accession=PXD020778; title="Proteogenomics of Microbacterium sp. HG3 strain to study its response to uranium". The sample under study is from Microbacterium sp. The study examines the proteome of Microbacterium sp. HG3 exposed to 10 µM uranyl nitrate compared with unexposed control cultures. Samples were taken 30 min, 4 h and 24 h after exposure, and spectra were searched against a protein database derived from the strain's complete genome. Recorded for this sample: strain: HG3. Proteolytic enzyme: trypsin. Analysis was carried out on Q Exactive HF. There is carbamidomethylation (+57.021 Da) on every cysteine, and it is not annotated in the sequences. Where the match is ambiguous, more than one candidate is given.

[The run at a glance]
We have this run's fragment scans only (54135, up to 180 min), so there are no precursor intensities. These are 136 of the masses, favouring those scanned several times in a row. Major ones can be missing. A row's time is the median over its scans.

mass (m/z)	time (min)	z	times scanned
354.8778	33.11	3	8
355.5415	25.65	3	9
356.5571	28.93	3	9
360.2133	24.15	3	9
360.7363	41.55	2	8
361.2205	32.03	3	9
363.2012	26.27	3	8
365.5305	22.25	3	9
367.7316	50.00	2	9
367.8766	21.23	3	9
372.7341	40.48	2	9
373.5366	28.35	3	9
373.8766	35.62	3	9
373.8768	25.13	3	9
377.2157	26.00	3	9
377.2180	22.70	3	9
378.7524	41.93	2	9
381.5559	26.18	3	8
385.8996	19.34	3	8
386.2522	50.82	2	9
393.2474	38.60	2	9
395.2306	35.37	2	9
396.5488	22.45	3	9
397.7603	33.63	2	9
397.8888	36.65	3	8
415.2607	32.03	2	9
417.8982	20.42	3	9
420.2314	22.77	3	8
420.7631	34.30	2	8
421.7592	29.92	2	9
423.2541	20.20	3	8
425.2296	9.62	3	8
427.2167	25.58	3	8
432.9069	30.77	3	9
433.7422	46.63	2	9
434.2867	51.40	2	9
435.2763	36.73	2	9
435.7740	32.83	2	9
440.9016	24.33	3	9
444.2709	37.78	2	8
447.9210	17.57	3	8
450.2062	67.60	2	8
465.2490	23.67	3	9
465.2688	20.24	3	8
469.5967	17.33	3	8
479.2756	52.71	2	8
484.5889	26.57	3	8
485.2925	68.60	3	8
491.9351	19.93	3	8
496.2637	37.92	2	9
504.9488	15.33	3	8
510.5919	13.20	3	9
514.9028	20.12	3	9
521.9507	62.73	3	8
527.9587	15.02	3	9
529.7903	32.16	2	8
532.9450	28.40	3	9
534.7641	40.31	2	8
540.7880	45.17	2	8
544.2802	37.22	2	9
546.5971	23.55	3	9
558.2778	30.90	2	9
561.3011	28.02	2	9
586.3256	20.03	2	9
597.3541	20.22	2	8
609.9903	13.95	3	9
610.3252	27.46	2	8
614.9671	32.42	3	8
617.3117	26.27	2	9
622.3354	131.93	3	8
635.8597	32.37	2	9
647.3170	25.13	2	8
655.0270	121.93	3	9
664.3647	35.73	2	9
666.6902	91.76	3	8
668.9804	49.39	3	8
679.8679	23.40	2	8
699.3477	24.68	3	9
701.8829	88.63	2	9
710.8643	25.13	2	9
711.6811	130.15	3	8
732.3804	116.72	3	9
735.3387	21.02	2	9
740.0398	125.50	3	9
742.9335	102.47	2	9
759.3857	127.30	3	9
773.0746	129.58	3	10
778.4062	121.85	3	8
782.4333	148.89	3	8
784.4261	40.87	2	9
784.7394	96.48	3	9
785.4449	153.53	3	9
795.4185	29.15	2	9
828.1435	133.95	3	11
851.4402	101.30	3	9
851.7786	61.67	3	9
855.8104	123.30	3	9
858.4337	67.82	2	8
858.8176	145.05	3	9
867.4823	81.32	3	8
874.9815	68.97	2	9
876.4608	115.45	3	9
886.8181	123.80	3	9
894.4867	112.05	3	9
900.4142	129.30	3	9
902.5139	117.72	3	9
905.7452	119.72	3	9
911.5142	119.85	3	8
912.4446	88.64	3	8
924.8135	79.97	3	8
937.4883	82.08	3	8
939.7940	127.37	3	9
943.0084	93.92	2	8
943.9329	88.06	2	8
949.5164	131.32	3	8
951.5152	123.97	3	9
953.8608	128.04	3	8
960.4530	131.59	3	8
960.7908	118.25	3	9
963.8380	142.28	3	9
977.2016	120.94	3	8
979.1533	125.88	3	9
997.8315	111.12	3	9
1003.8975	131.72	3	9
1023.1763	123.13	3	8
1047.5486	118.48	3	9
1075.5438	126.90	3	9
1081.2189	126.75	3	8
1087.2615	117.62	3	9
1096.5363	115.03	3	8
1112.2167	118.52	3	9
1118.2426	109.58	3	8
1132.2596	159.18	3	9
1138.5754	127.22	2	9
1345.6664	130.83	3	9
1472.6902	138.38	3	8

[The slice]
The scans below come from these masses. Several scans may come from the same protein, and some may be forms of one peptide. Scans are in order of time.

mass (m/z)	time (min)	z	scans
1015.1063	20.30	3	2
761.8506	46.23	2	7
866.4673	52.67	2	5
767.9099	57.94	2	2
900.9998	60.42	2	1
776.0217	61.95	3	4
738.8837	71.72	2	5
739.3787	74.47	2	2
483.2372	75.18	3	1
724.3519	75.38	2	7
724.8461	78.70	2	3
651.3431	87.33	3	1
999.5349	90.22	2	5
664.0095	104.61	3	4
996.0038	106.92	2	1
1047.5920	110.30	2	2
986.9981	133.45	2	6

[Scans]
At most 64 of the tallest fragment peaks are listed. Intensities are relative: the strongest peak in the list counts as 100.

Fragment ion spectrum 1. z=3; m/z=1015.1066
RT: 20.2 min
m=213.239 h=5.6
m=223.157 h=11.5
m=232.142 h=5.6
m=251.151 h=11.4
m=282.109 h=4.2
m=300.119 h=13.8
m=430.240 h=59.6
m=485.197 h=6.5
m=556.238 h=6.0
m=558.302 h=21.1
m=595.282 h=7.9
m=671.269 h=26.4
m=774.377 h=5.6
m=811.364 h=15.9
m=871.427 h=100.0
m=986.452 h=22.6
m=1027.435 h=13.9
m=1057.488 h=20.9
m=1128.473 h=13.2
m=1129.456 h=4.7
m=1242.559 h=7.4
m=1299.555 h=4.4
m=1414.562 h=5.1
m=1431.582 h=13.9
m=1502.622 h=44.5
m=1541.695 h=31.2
Peak annotations: y2 +GR at 232.142; y4 +PT at 430.240; y6 +GA at 558.302; y8 +SE at 774.377; y9 +P at 871.427; y10 +D at 986.452; y11 +A at 1057.488; y13 +GQ at 1242.559; y16 +PSD at 1541.695; b2 +HI at 251.151; b6 at 595.282; b8 +SE at 811.364; b10 +TD at 1027.435; b11 +T at 1128.473; b14 +STD at 1431.582; b15 +A at 1502.622; a2 at 223.157; int PSD-H2O at 282.109; int PSD at 300.119; int PSDGQ at 485.197; int PSDGQA at 556.238
Potential peptides:
1. HIAASDSETDTSTDAPSDGQADPSEGAPTGR, probability 0.99

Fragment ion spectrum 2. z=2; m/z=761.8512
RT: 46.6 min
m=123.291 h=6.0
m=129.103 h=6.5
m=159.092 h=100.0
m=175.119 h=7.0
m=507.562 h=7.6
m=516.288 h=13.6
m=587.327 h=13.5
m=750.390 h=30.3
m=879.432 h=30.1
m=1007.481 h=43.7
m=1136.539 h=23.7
Peak annotations: y1 +R at 175.119; y5 at 516.288; y6 +A at 587.327; y7 +Y at 750.390; y8 +E at 879.432; y9 +Q at 1007.481; y10 +E at 1136.539; W immonium at 159.092
Potential peptides:
1. EAWEQEYAAAQAR, probability 0.99
Source protein: 30S ribosomal protein S1 (rpsA, A0ACD4B9M4, Microbacterium maritypicum)

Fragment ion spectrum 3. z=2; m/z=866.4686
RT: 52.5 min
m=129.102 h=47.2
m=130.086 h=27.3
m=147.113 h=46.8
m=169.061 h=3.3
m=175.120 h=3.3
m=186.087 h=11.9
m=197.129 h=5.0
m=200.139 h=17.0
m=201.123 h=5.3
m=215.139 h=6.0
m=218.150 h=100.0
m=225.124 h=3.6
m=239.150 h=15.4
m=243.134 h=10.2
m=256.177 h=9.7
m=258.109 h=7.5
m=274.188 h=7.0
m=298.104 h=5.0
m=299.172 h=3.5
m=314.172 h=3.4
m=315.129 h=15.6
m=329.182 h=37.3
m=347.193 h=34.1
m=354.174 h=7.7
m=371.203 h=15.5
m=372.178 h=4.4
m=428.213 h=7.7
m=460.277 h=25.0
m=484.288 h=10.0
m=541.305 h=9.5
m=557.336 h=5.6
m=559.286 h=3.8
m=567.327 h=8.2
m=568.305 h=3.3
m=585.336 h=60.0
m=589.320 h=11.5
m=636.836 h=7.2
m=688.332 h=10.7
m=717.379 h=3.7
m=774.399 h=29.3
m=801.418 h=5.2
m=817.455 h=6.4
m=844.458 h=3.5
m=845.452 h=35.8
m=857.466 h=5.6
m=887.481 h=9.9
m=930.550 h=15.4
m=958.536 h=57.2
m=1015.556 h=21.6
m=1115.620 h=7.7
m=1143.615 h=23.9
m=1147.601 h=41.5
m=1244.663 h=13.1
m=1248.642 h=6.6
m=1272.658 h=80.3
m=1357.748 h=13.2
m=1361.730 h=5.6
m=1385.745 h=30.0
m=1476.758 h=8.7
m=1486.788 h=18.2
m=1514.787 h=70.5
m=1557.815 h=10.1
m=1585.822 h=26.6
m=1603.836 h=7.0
Peak annotations: y1 +K at 147.113; y2 +A at 218.150; y3 +E at 347.193; y4 +I at 460.277; y5 +E at 589.320; y6 +Q at 717.379; y7 +G at 774.399; y8 +L at 887.481; y10 +PY at 1147.601; y11 +T at 1248.642; y12 +L at 1361.730; y13 +D at 1476.758; b2 +VR at 256.177; b3 +D at 371.203; b4 +L at 484.288; b5 +T at 585.336; b7 +PY at 845.452; b8 +L at 958.536; b9 +G at 1015.556; b10 +Q at 1143.615; b11 +E at 1272.658; b11(2+) at 636.836; b12 +I at 1385.745; b13 +E at 1514.787; b14 +A at 1585.822; y1-H2O at 129.102; y1-NH3 at 130.086; y2-H2O at 200.139; y2-NH3 at 201.123; y3-H2O at 329.182; b2-NH3 at 239.150; b3-NH3 at 354.174; b5-H2O at 567.327; b5-NH3 at 568.305; a7 at 817.455; a10 at 1115.620; a11 at 1244.663; a12 at 1357.748; a13 at 1486.788; precursor-H2O(2+) at 857.466; int GQ at 186.087; int LT-H2O at 197.129; int LT at 215.139; int EI-H2O at 225.124; int EI at 243.134; int QE at 258.109; int LGQ at 299.172; int IEA at 314.172; int GQE at 315.129; int EIE at 372.178; int LGQE at 428.213; int PYLGQ at 559.286; int PYLGQE at 688.332
Potential peptides:
1. VRDLTPYLGQEIEAK, probability 0.99
Source protein: 30S ribosomal protein S1 (rpsA, A0ACD4B9M4, Microbacterium maritypicum)

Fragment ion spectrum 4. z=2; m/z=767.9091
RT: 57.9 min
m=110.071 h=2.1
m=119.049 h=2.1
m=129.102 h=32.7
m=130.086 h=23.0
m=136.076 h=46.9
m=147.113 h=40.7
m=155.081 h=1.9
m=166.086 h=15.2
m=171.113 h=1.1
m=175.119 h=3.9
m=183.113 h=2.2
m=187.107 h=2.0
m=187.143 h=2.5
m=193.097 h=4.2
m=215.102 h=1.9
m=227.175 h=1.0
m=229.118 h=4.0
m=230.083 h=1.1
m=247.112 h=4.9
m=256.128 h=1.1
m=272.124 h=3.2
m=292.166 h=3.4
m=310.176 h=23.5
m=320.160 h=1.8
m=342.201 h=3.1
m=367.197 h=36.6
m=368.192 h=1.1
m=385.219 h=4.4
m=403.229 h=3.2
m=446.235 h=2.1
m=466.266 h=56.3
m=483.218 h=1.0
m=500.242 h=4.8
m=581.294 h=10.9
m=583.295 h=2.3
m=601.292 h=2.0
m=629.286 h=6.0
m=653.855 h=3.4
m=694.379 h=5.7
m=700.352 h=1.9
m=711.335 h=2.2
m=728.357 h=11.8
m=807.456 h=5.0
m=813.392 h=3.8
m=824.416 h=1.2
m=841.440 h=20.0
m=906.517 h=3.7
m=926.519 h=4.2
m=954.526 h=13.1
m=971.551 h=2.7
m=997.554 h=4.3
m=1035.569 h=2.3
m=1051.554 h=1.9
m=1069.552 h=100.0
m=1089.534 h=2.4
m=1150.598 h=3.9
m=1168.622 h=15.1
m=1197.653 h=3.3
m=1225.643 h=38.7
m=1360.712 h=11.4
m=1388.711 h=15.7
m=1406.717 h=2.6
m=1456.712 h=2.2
Peak annotations: y1 +K at 147.113; y2 +Y at 310.176; y3 +G at 367.197; y4 +V at 466.266; y5 +D at 581.294; y6 +L at 694.379; y7 +L at 807.456; y9 +EV at 1035.569; y10 +D at 1150.598; y11(2+) +R at 653.855; b2 +ID at 229.118; b3 +R at 385.219; b4 +D at 500.242; b5 +E at 629.286; b6 +V at 728.357; b7 +L at 841.440; b8 +L at 954.526; b9 +D at 1069.552; b10 +V at 1168.622; b11 +G at 1225.643; b12 +Y at 1388.711; y1-H2O at 129.102; y1-NH3 at 130.086; y2-H2O at 292.166; b3-NH3 at 368.192; b4-NH3 at 483.218; b6-NH3 at 711.335; b7-NH3 at 824.416; a5 at 601.292; a11 at 1197.653; a12 at 1360.712; int DV-CO at 187.107; int DV at 215.102; int LL at 227.175; int DVG at 272.124; int VGY at 320.160; int EVL at 342.201; Y immonium at 136.076
Potential peptides:
1. IDRDEVLLDVGYK, probability 0.99
Source protein: 30S ribosomal protein S1 (rpsA, A0ACD4B9M4, Microbacterium maritypicum)

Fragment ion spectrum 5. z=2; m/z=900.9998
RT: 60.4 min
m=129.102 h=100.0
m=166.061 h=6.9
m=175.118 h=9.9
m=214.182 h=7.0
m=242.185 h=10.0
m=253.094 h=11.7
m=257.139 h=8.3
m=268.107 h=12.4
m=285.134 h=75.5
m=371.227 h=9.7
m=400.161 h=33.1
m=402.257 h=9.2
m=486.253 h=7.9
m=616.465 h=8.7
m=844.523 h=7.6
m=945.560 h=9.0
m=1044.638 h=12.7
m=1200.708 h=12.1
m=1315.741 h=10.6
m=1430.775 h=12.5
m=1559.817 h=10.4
Peak annotations: y8 at 844.523; y9 +T at 945.560; y10 +V at 1044.638; y12 +GV at 1200.708; y13 +D at 1315.741; y14 +N[+0.9840] at 1430.775; y15 +E at 1559.817; b2 +IK at 242.185; b3 +E at 371.227; b4 +N[+0.9840] at 486.253; y1-H2O at 129.102
Potential peptides:
1. IKEN[+0.9840]DGVVTGTVIEVVK, probability 0.90
Source protein: 30S ribosomal protein S1 (rpsA, A0ACD4B9M4, Microbacterium maritypicum)

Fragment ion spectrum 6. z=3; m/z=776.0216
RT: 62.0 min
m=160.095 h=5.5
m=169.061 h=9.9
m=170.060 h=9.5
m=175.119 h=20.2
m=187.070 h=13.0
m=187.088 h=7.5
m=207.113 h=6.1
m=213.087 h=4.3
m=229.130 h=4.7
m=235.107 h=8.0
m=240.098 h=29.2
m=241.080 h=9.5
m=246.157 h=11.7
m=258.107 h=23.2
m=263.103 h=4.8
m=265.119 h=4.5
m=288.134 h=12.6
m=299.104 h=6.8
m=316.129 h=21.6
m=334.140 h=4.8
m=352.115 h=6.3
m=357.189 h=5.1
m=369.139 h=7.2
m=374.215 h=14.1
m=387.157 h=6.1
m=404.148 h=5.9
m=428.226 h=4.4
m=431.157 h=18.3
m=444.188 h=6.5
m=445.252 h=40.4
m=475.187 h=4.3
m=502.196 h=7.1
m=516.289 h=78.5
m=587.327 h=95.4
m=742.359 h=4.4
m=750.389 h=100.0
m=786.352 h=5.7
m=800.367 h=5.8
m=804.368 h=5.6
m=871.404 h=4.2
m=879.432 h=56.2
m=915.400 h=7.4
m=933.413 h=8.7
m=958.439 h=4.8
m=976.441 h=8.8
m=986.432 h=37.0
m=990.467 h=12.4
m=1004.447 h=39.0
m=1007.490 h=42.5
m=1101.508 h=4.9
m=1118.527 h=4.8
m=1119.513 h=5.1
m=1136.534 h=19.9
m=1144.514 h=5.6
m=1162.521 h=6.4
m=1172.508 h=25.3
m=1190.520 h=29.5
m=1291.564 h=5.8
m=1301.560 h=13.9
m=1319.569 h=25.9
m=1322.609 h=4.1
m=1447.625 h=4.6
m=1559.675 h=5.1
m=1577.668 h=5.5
Relative to scan 2, the neutral mass is about 803.36 Da heavier. Shared peaks include that scan's y1, y5, y6, y7, y8, y9 and y10.
Peak annotations: y1 +R at 175.119; y2 +A at 246.157; y3 +Q at 374.215; y4 +A at 445.252; y5 +A at 516.289; y6 +A at 587.327; y7 +Y at 750.389; y8 +E at 879.432; y9 +Q at 1007.490; y10 +E at 1136.534; y11 +W at 1322.609; b2 +EG at 187.070; b3 +F at 334.140; b7 at 804.368; b8 +E at 933.413; b9 +A at 1004.447; b10 +W at 1190.520; b11 +E at 1319.569; b12 +Q at 1447.625; y2-NH3 at 229.130; y3-NH3 at 357.189; y4-NH3 at 428.226; y9-NH3 at 990.467; y10-H2O at 1118.527; y10-NH3 at 1119.513; b2-H2O at 169.061; b3-H2O at 316.129; b4-H2O at 431.157; b5-H2O at 502.196; b7-H2O at 786.352; b8-H2O at 915.400; b9-H2O at 986.432; b10-H2O at 1172.508; b11-H2O at 1301.560; a10 at 1162.521; a11 at 1291.564; int YA-CO at 207.113; int YA at 235.107; int EQ-H2O at 240.098; int EQ at 258.107; int FD at 263.103; int WEQ at 444.188
Potential peptides:
1. EGFDAQREAWEQEYAAAQAR, probability 0.99
Source protein: 30S ribosomal protein S1 (rpsA, A0ACD4B9M4, Microbacterium maritypicum)

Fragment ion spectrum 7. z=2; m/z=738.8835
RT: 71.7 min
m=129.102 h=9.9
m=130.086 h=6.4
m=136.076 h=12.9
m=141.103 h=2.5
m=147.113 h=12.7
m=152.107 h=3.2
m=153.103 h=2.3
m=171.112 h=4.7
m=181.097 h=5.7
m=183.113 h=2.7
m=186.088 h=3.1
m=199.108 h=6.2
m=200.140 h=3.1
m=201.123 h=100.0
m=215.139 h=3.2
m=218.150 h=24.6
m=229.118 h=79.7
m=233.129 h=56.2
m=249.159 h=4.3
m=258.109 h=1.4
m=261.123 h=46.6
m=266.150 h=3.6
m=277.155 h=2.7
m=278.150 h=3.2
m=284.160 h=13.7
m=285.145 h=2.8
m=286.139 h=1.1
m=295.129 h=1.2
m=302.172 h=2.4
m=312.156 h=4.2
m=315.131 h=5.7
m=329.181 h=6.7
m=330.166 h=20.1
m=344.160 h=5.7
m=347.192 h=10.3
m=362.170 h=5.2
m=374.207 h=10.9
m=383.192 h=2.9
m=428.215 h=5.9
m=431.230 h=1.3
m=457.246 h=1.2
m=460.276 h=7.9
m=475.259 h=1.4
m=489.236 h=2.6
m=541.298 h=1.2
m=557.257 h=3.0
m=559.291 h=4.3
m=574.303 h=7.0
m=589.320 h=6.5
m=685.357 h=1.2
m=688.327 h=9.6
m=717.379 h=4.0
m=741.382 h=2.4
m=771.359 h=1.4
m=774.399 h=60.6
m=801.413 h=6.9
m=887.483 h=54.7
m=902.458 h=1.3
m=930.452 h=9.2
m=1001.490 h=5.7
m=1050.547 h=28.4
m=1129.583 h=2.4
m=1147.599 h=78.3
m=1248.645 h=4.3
Against scan 3, this peptide measures about 255.17 Da lighter. Recurring here: scan 3's y3, y4, y5, y6, y7, y8, y10 and y11. Moved by the same mass: scan 3's b4 to 229.118 (b2 here), b5 to 330.166 (b3 here).
Peak annotations: y1 +K at 147.113; y2 +A at 218.150; y3 +E at 347.192; y4 +I at 460.276; y5 +E at 589.320; y6 +Q at 717.379; y7 +G at 774.399; y8 +L at 887.483; y9 +Y at 1050.547; y10 +P at 1147.599; y10(2+) at 574.303; y11 +T at 1248.645; b2 +DL at 229.118; b3 +T at 330.166; y1-H2O at 129.102; y1-NH3 at 130.086; y2-H2O at 200.140; y3-H2O at 329.181; y10-H2O at 1129.583; b3-H2O at 312.156; b6-H2O at 685.357; a2 at 201.123; a3 at 302.172; int LG at 171.112; int TP-H2O at 181.097; int GQ at 186.088; int TP at 199.108; int LT at 215.139; int PY-CO at 233.129; int YL-CO at 249.159; int QE at 258.109; int PY at 261.123; int YL at 277.155; int GQE at 315.131; int TPY-H2O at 344.160; int TPY at 362.170; int PYL at 374.207; int LGQE at 428.215; int PYLG at 431.230; int LTPY at 475.259; int PYLGQ at 559.291; int PYLGQE at 688.327; Y immonium at 136.076
Potential peptides:
1. DLTPYLGQEIEAK, probability 0.99
Source protein: 30S ribosomal protein S1 (rpsA, A0ACD4B9M4, Microbacterium maritypicum)

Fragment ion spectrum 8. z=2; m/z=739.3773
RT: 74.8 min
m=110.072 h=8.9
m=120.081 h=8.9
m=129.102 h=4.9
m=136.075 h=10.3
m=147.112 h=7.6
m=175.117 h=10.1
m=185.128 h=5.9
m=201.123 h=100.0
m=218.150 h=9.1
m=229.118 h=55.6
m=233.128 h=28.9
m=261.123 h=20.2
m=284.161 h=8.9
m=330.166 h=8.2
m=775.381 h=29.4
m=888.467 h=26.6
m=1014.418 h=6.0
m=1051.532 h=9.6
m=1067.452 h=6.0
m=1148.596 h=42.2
Compared with scan 7, the neutral mass is about 0.99 Da heavier. The peaks in common include that scan's b2, b3, y1 and y2. Moved by the same mass: that scan's y7 to 775.381, y8 to 888.467, y9 to 1051.532.
Peak annotations: y1 +K at 147.112; y2 +A at 218.150; y7 at 775.381; y8 +L at 888.467; y9 +Y at 1051.532; b2 +DL at 229.118; b3 +T at 330.166; y1-H2O at 129.102; a2 at 201.123; int PY-CO at 233.128; int PY at 261.123; Y immonium at 136.075
Potential peptides:
1. DLTPYLGQ[+0.9840]EIEAK, probability 0.90
Source protein: 30S ribosomal protein S1 (rpsA, A0ACD4B9M4, Microbacterium maritypicum)

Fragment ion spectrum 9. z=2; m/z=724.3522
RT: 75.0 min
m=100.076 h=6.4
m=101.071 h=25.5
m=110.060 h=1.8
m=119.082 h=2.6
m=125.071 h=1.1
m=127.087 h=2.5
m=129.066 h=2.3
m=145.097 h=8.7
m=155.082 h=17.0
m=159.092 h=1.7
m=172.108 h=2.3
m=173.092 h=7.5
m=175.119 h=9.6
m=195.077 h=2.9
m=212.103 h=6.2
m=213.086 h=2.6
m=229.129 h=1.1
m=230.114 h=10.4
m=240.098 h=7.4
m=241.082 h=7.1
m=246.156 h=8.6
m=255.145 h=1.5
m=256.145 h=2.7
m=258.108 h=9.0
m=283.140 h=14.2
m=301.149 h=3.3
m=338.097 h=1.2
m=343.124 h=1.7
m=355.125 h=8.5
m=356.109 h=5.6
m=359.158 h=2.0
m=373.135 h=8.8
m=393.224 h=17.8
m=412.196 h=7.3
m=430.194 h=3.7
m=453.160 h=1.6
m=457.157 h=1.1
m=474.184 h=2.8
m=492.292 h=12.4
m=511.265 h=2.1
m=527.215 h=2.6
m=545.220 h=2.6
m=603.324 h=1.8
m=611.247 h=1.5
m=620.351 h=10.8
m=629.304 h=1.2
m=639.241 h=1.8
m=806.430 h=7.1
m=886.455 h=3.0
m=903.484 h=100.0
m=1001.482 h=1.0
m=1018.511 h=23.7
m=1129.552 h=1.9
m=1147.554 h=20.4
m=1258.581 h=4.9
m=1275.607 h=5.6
Peak annotations: y1 +R at 175.119; y2 +A at 246.156; y3 +F at 393.224; y4 +V at 492.292; y5 +Q at 620.351; y6 +W at 806.430; y7 +P at 903.484; y8 +D at 1018.511; y9 +E at 1147.554; y10 +Q at 1275.607; b2 +AT at 173.092; b3 +Q at 301.149; b4 +E at 430.194; b5 +D at 545.220; y2-NH3 at 229.129; y5-NH3 at 603.324; y7-NH3 at 886.455; y8-NH3 at 1001.482; y9-H2O at 1129.552; y10-NH3 at 1258.581; y10-H2O(2+) at 629.304; b2-H2O at 155.082; b3-H2O at 283.140; b5-H2O at 527.215; a2 at 145.097; int TQ-H2O at 212.103; int DP at 213.086; int TQ at 230.114; int QE-H2O at 240.098; int QE at 258.108; int QED-H2O at 355.125; int TQE at 359.158; int QED at 373.135; int PWQ at 412.196; int TQED at 474.184; int PWQV at 511.265; Q immonium at 101.071; W immonium at 159.092
Potential peptides:
1. ATQEDPWQVFAR, probability 0.99
Source protein: 30S ribosomal protein S1 (rpsA, A0ACD4B9M4, Microbacterium maritypicum)

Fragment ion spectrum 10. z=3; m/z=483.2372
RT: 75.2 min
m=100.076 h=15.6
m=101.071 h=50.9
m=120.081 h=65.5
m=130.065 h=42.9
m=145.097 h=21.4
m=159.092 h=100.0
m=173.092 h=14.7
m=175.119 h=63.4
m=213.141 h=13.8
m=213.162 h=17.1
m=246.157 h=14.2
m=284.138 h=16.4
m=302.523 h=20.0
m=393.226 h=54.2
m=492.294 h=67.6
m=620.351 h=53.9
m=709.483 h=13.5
Same neutral mass as scan 9, in a different charge state and at about the same time. Shared peaks include that scan's b2, y1, y2, y3, y4 and y5.
Peak annotations: y1 +R at 175.119; y2 +A at 246.157; y3 +F at 393.226; y4 +V at 492.294; y5 +Q at 620.351; b2 +AT at 173.092; a2 at 145.097; int PW at 284.138; Q immonium at 101.071; F immonium at 120.081; W immonium at 159.092
Potential peptides:
1. ATQEDPWQVFAR, probability 0.99
Source protein: 30S ribosomal protein S1 (rpsA, A0ACD4B9M4, Microbacterium maritypicum)

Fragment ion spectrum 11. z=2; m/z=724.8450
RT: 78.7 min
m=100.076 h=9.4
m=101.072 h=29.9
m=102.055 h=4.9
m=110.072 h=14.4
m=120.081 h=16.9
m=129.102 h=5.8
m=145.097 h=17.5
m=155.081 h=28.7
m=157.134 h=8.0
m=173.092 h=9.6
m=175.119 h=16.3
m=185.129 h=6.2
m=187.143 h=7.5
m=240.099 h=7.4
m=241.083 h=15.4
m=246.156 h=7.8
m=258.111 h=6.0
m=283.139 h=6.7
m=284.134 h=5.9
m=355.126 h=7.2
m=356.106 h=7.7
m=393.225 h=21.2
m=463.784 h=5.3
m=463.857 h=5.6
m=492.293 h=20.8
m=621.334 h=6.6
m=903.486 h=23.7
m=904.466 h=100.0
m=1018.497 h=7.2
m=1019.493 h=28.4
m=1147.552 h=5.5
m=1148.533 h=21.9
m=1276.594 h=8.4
Compared with scan 9, the neutral mass is about 0.99 Da heavier. The peaks in common include scan 9's b2, y1, y2, y3 and y4. Shifted by that mass: that scan's y5 to 621.334, y7 to 904.466, y8 to 1019.493, y9 to 1148.533, y10 to 1276.594.
Peak annotations: y1 +R at 175.119; y2 +A at 246.156; y3 +F at 393.225; y4 +V at 492.293; y5 +Q[+0.9840] at 621.334; y7 +PW at 904.466; y8 +D at 1019.493; y9 +E at 1148.533; y10 +Q at 1276.594; b2 +AT at 173.092; b2-H2O at 155.081; b3-H2O at 283.139; a2 at 145.097; int QE-H2O at 240.099; int QE at 258.111; Q immonium at 101.072; E immonium at 102.055; F immonium at 120.081
Potential peptides:
1. ATQEDPWQ[+0.9840]VFAR, probability 0.99
Source protein: 30S ribosomal protein S1 (rpsA, A0ACD4B9M4, Microbacterium maritypicum)

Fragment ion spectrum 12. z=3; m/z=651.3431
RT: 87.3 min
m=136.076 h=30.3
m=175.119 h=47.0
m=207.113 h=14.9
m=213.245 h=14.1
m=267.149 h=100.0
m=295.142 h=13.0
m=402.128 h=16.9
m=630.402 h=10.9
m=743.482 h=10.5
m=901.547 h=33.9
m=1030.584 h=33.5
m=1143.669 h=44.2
Peak annotations: y1 +R at 175.119; y5 at 630.402; y6 +I at 743.482; y8 +GT at 901.547; y9 +E at 1030.584; y10 +I at 1143.669; b2 +FF at 295.142; a2 at 267.149; int NDGD at 402.128
Potential peptides:
1. FFNDGDIIEGTIVKIDR, probability 0.90
Source protein: 30S ribosomal protein S1 (rpsA, A0ACD4B9M4, Microbacterium maritypicum)

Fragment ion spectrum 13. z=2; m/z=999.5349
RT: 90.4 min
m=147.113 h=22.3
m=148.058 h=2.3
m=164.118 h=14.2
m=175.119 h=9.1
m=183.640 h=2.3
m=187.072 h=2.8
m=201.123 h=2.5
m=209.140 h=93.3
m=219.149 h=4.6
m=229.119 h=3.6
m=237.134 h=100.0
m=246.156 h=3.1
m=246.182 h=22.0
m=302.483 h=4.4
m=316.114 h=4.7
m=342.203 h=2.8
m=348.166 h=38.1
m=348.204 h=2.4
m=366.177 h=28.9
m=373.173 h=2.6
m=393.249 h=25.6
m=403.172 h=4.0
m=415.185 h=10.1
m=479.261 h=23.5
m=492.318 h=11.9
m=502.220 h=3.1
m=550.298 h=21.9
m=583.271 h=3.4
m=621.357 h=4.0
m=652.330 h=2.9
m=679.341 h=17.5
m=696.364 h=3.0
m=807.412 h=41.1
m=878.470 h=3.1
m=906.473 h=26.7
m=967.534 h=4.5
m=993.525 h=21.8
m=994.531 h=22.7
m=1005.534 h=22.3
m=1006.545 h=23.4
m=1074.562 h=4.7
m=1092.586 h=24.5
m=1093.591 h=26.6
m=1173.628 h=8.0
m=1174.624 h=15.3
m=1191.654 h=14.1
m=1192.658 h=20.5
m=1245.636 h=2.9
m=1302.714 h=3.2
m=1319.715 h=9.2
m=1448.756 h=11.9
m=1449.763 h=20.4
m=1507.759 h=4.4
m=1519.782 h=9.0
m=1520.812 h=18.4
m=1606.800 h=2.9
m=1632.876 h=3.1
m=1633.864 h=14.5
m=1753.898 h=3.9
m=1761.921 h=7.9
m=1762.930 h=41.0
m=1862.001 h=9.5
Peak annotations: y1 +K at 147.113; y2 +V at 246.182; y3 +F at 393.249; y4 +V at 492.318; y5 +E at 621.357; y9 at 993.525; y12 +QVV at 1319.715; y13 +E at 1448.756; y14 +A at 1519.782; y15 +L at 1632.876; y16 +E at 1761.921; b2 +HV at 237.134; b3 +E at 366.177; b4 +L at 479.261; b5 +A at 550.298; b6 +E at 679.341; b7 +Q at 807.412; b8 +V at 906.473; b9 +V at 1005.534; b11 +SV at 1191.654; b3-H2O at 348.166; b10-H2O at 1074.562; b11-H2O at 1173.628; b11-NH3 at 1174.624; a2 at 209.140; a8 at 878.470; int GE at 187.072; int VE-CO at 201.123; int VE at 229.119; int GEE at 316.114; int VEL at 342.203; int SVGE at 373.173; int VGEE at 415.185; y9 isotope at 994.531; b9 isotope at 1006.545; b11 isotope at 1192.658; y13 isotope at 1449.763
Potential peptides:
1. HVELAEQVVSVGEEVFVK, probability 0.99
Source protein: 30S ribosomal protein S1 (rpsA, A0ACD4B9M4, Microbacterium maritypicum)

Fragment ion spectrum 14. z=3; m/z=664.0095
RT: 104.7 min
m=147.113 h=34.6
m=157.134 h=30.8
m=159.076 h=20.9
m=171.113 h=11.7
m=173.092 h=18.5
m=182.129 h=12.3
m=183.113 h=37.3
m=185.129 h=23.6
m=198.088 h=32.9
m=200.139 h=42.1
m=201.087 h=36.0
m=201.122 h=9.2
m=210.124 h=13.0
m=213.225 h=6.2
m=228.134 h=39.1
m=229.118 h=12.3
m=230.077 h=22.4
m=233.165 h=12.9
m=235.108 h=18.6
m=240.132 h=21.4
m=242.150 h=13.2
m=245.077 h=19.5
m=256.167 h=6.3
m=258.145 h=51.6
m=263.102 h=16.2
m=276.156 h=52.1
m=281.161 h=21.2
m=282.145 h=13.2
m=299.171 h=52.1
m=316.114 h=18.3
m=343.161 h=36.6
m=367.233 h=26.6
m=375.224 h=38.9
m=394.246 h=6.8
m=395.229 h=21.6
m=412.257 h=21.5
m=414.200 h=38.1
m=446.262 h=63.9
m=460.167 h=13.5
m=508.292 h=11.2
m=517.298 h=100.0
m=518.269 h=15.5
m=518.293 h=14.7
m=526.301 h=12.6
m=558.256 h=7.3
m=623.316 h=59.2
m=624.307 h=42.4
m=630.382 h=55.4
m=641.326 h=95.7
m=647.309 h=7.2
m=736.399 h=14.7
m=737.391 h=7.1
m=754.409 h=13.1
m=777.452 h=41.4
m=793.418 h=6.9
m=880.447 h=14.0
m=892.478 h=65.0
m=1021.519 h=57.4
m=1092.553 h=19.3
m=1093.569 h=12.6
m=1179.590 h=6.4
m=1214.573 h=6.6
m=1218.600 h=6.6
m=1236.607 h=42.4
Peak annotations: y1 +K at 147.113; y2 +E at 276.156; y3 +V at 375.224; y4 +A at 446.262; y5 +A at 517.298; y6 +L at 630.382; y7 +F at 777.452; y8 +D at 892.478; y9 +E at 1021.519; y10 +A at 1092.553; y11 +S at 1179.590; y12 +G at 1236.607; b2 +QV at 228.134; b3 +A at 299.171; b4 +I at 412.257; b5 +N at 526.301; b6 +D at 641.326; b7 +I at 754.409; y2-H2O at 258.145; y12-H2O at 1218.600; b2-H2O at 210.124; b3-H2O at 281.161; b3-NH3 at 282.145; b4-H2O at 394.246; b4-NH3 at 395.229; b5-H2O at 508.292; b6-H2O at 623.316; b7-H2O at 736.399; b8-H2O at 793.418; b9-H2O at 880.447; a2 at 200.139; int AI-CO at 157.134; int SA at 159.076; int VA at 171.113; int AE-CO at 173.092; int AI at 185.129; int AE at 201.087; int DI-CO at 201.122; int DI at 229.118; int ND at 230.077; int DF-CO at 235.108; int AAV at 242.150; int ED at 245.077; int LAA at 256.167; int DF at 263.102; int AED at 316.114; int IND at 343.161; int AIND at 414.200
Potential peptides:
1. QVAINDIGSAEDFLAAVEK, probability 0.99
Source protein: 30S ribosomal protein S1 (rpsA, A0ACD4B9M4, Microbacterium maritypicum)

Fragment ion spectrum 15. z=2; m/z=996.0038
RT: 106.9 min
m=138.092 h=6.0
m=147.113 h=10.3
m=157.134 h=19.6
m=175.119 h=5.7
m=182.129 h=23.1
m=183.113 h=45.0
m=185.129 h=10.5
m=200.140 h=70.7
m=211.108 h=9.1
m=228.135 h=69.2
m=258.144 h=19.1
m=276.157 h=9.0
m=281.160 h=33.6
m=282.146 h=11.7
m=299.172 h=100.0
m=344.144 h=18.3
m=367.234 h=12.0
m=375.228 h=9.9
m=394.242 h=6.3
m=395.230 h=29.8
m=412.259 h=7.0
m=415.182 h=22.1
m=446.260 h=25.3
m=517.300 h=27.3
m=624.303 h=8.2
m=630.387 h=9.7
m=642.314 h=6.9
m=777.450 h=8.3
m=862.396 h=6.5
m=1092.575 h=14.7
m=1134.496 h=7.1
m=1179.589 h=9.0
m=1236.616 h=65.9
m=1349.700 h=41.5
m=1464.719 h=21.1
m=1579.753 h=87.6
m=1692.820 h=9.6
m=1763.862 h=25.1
Compared with scan 14, this peptide measures about 0.99 Da heavier. Recurring here: scan 14's y3, y4, y5, y6, y7, y10, y11 and y12. Shifted by that mass: that scan's b6 to 642.314.
Peak annotations: y1 +K at 147.113; y2 +E at 276.157; y3 +V at 375.228; y4 +A at 446.260; y5 +A at 517.300; y6 +L at 630.387; y7 +F at 777.450; y10 +AED at 1092.575; y11 +S at 1179.589; y12 +G at 1236.616; y13 +I at 1349.700; y14 +D at 1464.719; y15 +N[+0.9840] at 1579.753; y16 +I at 1692.820; y17 +A at 1763.862; b2 +QV at 228.135; b3 +A at 299.172; b4 +I at 412.259; b6 +N[+0.9840]D at 642.314; y2-H2O at 258.144; b2-NH3 at 211.108; b3-H2O at 281.160; b3-NH3 at 282.146; b4-H2O at 394.242; b4-NH3 at 395.230; b6-H2O at 624.303; a2 at 200.140; int AI-CO at 157.134; int AI at 185.129; int IN[+0.9840]D at 344.144; int AIN[+0.9840]D at 415.182
Potential peptides:
1. QVAIN[+0.9840]DIGSAEDFLAAVEK, probability 0.99
Source protein: 30S ribosomal protein S1 (rpsA, A0ACD4B9M4, Microbacterium maritypicum)

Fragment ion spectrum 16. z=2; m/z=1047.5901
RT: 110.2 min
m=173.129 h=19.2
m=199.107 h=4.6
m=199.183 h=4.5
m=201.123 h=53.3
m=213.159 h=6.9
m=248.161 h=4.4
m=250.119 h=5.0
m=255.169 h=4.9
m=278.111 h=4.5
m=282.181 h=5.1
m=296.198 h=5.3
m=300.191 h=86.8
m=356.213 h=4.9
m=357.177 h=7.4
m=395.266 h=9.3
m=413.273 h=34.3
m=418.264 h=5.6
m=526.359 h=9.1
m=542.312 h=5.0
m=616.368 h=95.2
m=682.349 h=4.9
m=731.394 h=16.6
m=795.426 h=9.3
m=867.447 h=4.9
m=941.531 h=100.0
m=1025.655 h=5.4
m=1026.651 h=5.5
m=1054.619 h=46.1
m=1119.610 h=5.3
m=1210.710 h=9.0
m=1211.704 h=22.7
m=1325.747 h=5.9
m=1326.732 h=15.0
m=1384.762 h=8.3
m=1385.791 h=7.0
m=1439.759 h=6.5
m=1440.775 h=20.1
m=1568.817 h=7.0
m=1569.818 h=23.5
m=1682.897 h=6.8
Peak annotations: y4 at 418.264; y6 +PT at 616.368; y7 +D at 731.394; y9 +PL at 941.531; y10 +L at 1054.619; y12 +GV at 1210.710; y13 +D at 1325.747; y14 +N at 1439.759; y15 +E at 1568.817; b2 +SL at 201.123; b3 +V at 300.191; b4 +L at 413.273; b5 +L at 526.359; b3-H2O at 282.181; b4-H2O at 395.266; b8-NH3 at 867.447; a2 at 173.129; int PT at 199.107; int LV at 213.159; int LEN at 357.177
Potential peptides:
1. SLVLLENDGVLPLDPTSALK, probability 0.99

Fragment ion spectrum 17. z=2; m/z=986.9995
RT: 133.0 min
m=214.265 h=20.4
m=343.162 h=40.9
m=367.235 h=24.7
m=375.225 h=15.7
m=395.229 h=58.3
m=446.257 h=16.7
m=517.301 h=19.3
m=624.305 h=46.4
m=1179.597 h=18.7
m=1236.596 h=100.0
Against scan 14, the neutral mass is about 17.02 Da lighter. Shared peaks include scan 14's y3, y4, y5, y11 and y12. Moved by the same mass: scan 14's b4 to 395.229, b6 to 624.305.
Peak annotations: y3 +VEK at 375.225; y4 +A at 446.257; y5 +A at 517.301; y11 at 1179.597; y12 +G at 1236.596; b4 at 395.229; b6 +ND at 624.305; a4 at 367.235; int IND at 343.162
Potential peptides:
1. [-17.0265]-QVAINDIGSAEDFLAAVEK, probability 0.90
Source protein: 30S ribosomal protein S1 (rpsA, A0ACD4B9M4, Microbacterium maritypicum)

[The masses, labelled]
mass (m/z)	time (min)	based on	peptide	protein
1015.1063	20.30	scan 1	HIAASDSETDTSTDAPSDGQADPSEGAPTGR	-
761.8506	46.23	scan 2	EAWEQEYAAAQAR	rpsA
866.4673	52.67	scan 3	VRDLTPYLGQEIEAK	rpsA
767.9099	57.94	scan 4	IDRDEVLLDVGYK	rpsA
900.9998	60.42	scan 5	IKEN[+0.9840]DGVVTGTVIEVVK	rpsA
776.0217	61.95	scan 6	EGFDAQREAWEQEYAAAQAR	rpsA
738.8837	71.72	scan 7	DLTPYLGQEIEAK	rpsA
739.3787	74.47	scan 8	DLTPYLGQ[+0.9840]EIEAK	rpsA
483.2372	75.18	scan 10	ATQEDPWQVFAR	rpsA
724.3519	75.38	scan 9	ATQEDPWQVFAR	rpsA
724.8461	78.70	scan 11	ATQEDPWQ[+0.9840]VFAR	rpsA
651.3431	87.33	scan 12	FFNDGDIIEGTIVKIDR	rpsA
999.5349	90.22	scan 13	HVELAEQVVSVGEEVFVK	rpsA
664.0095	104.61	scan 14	QVAINDIGSAEDFLAAVEK	rpsA
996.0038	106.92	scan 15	QVAIN[+0.9840]DIGSAEDFLAAVEK	rpsA
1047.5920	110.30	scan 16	SLVLLENDGVLPLDPTSALK	-
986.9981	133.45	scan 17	[-17.0265]-QVAINDIGSAEDFLAAVEK	rpsA

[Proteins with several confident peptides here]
- Scans 2, 3, 4, 5, 6, 7, 8, 9, 10, 11, 12, 13, 14, 15 and 17: 10 peptides of 30S ribosomal protein S1 (rpsA, A0ACD4B9M4, Microbacterium maritypicum). These scans cover residues 12-30, 34-60, 121-137, 160-174, 280-291, 332-349 and 410-429 of its 484 residues.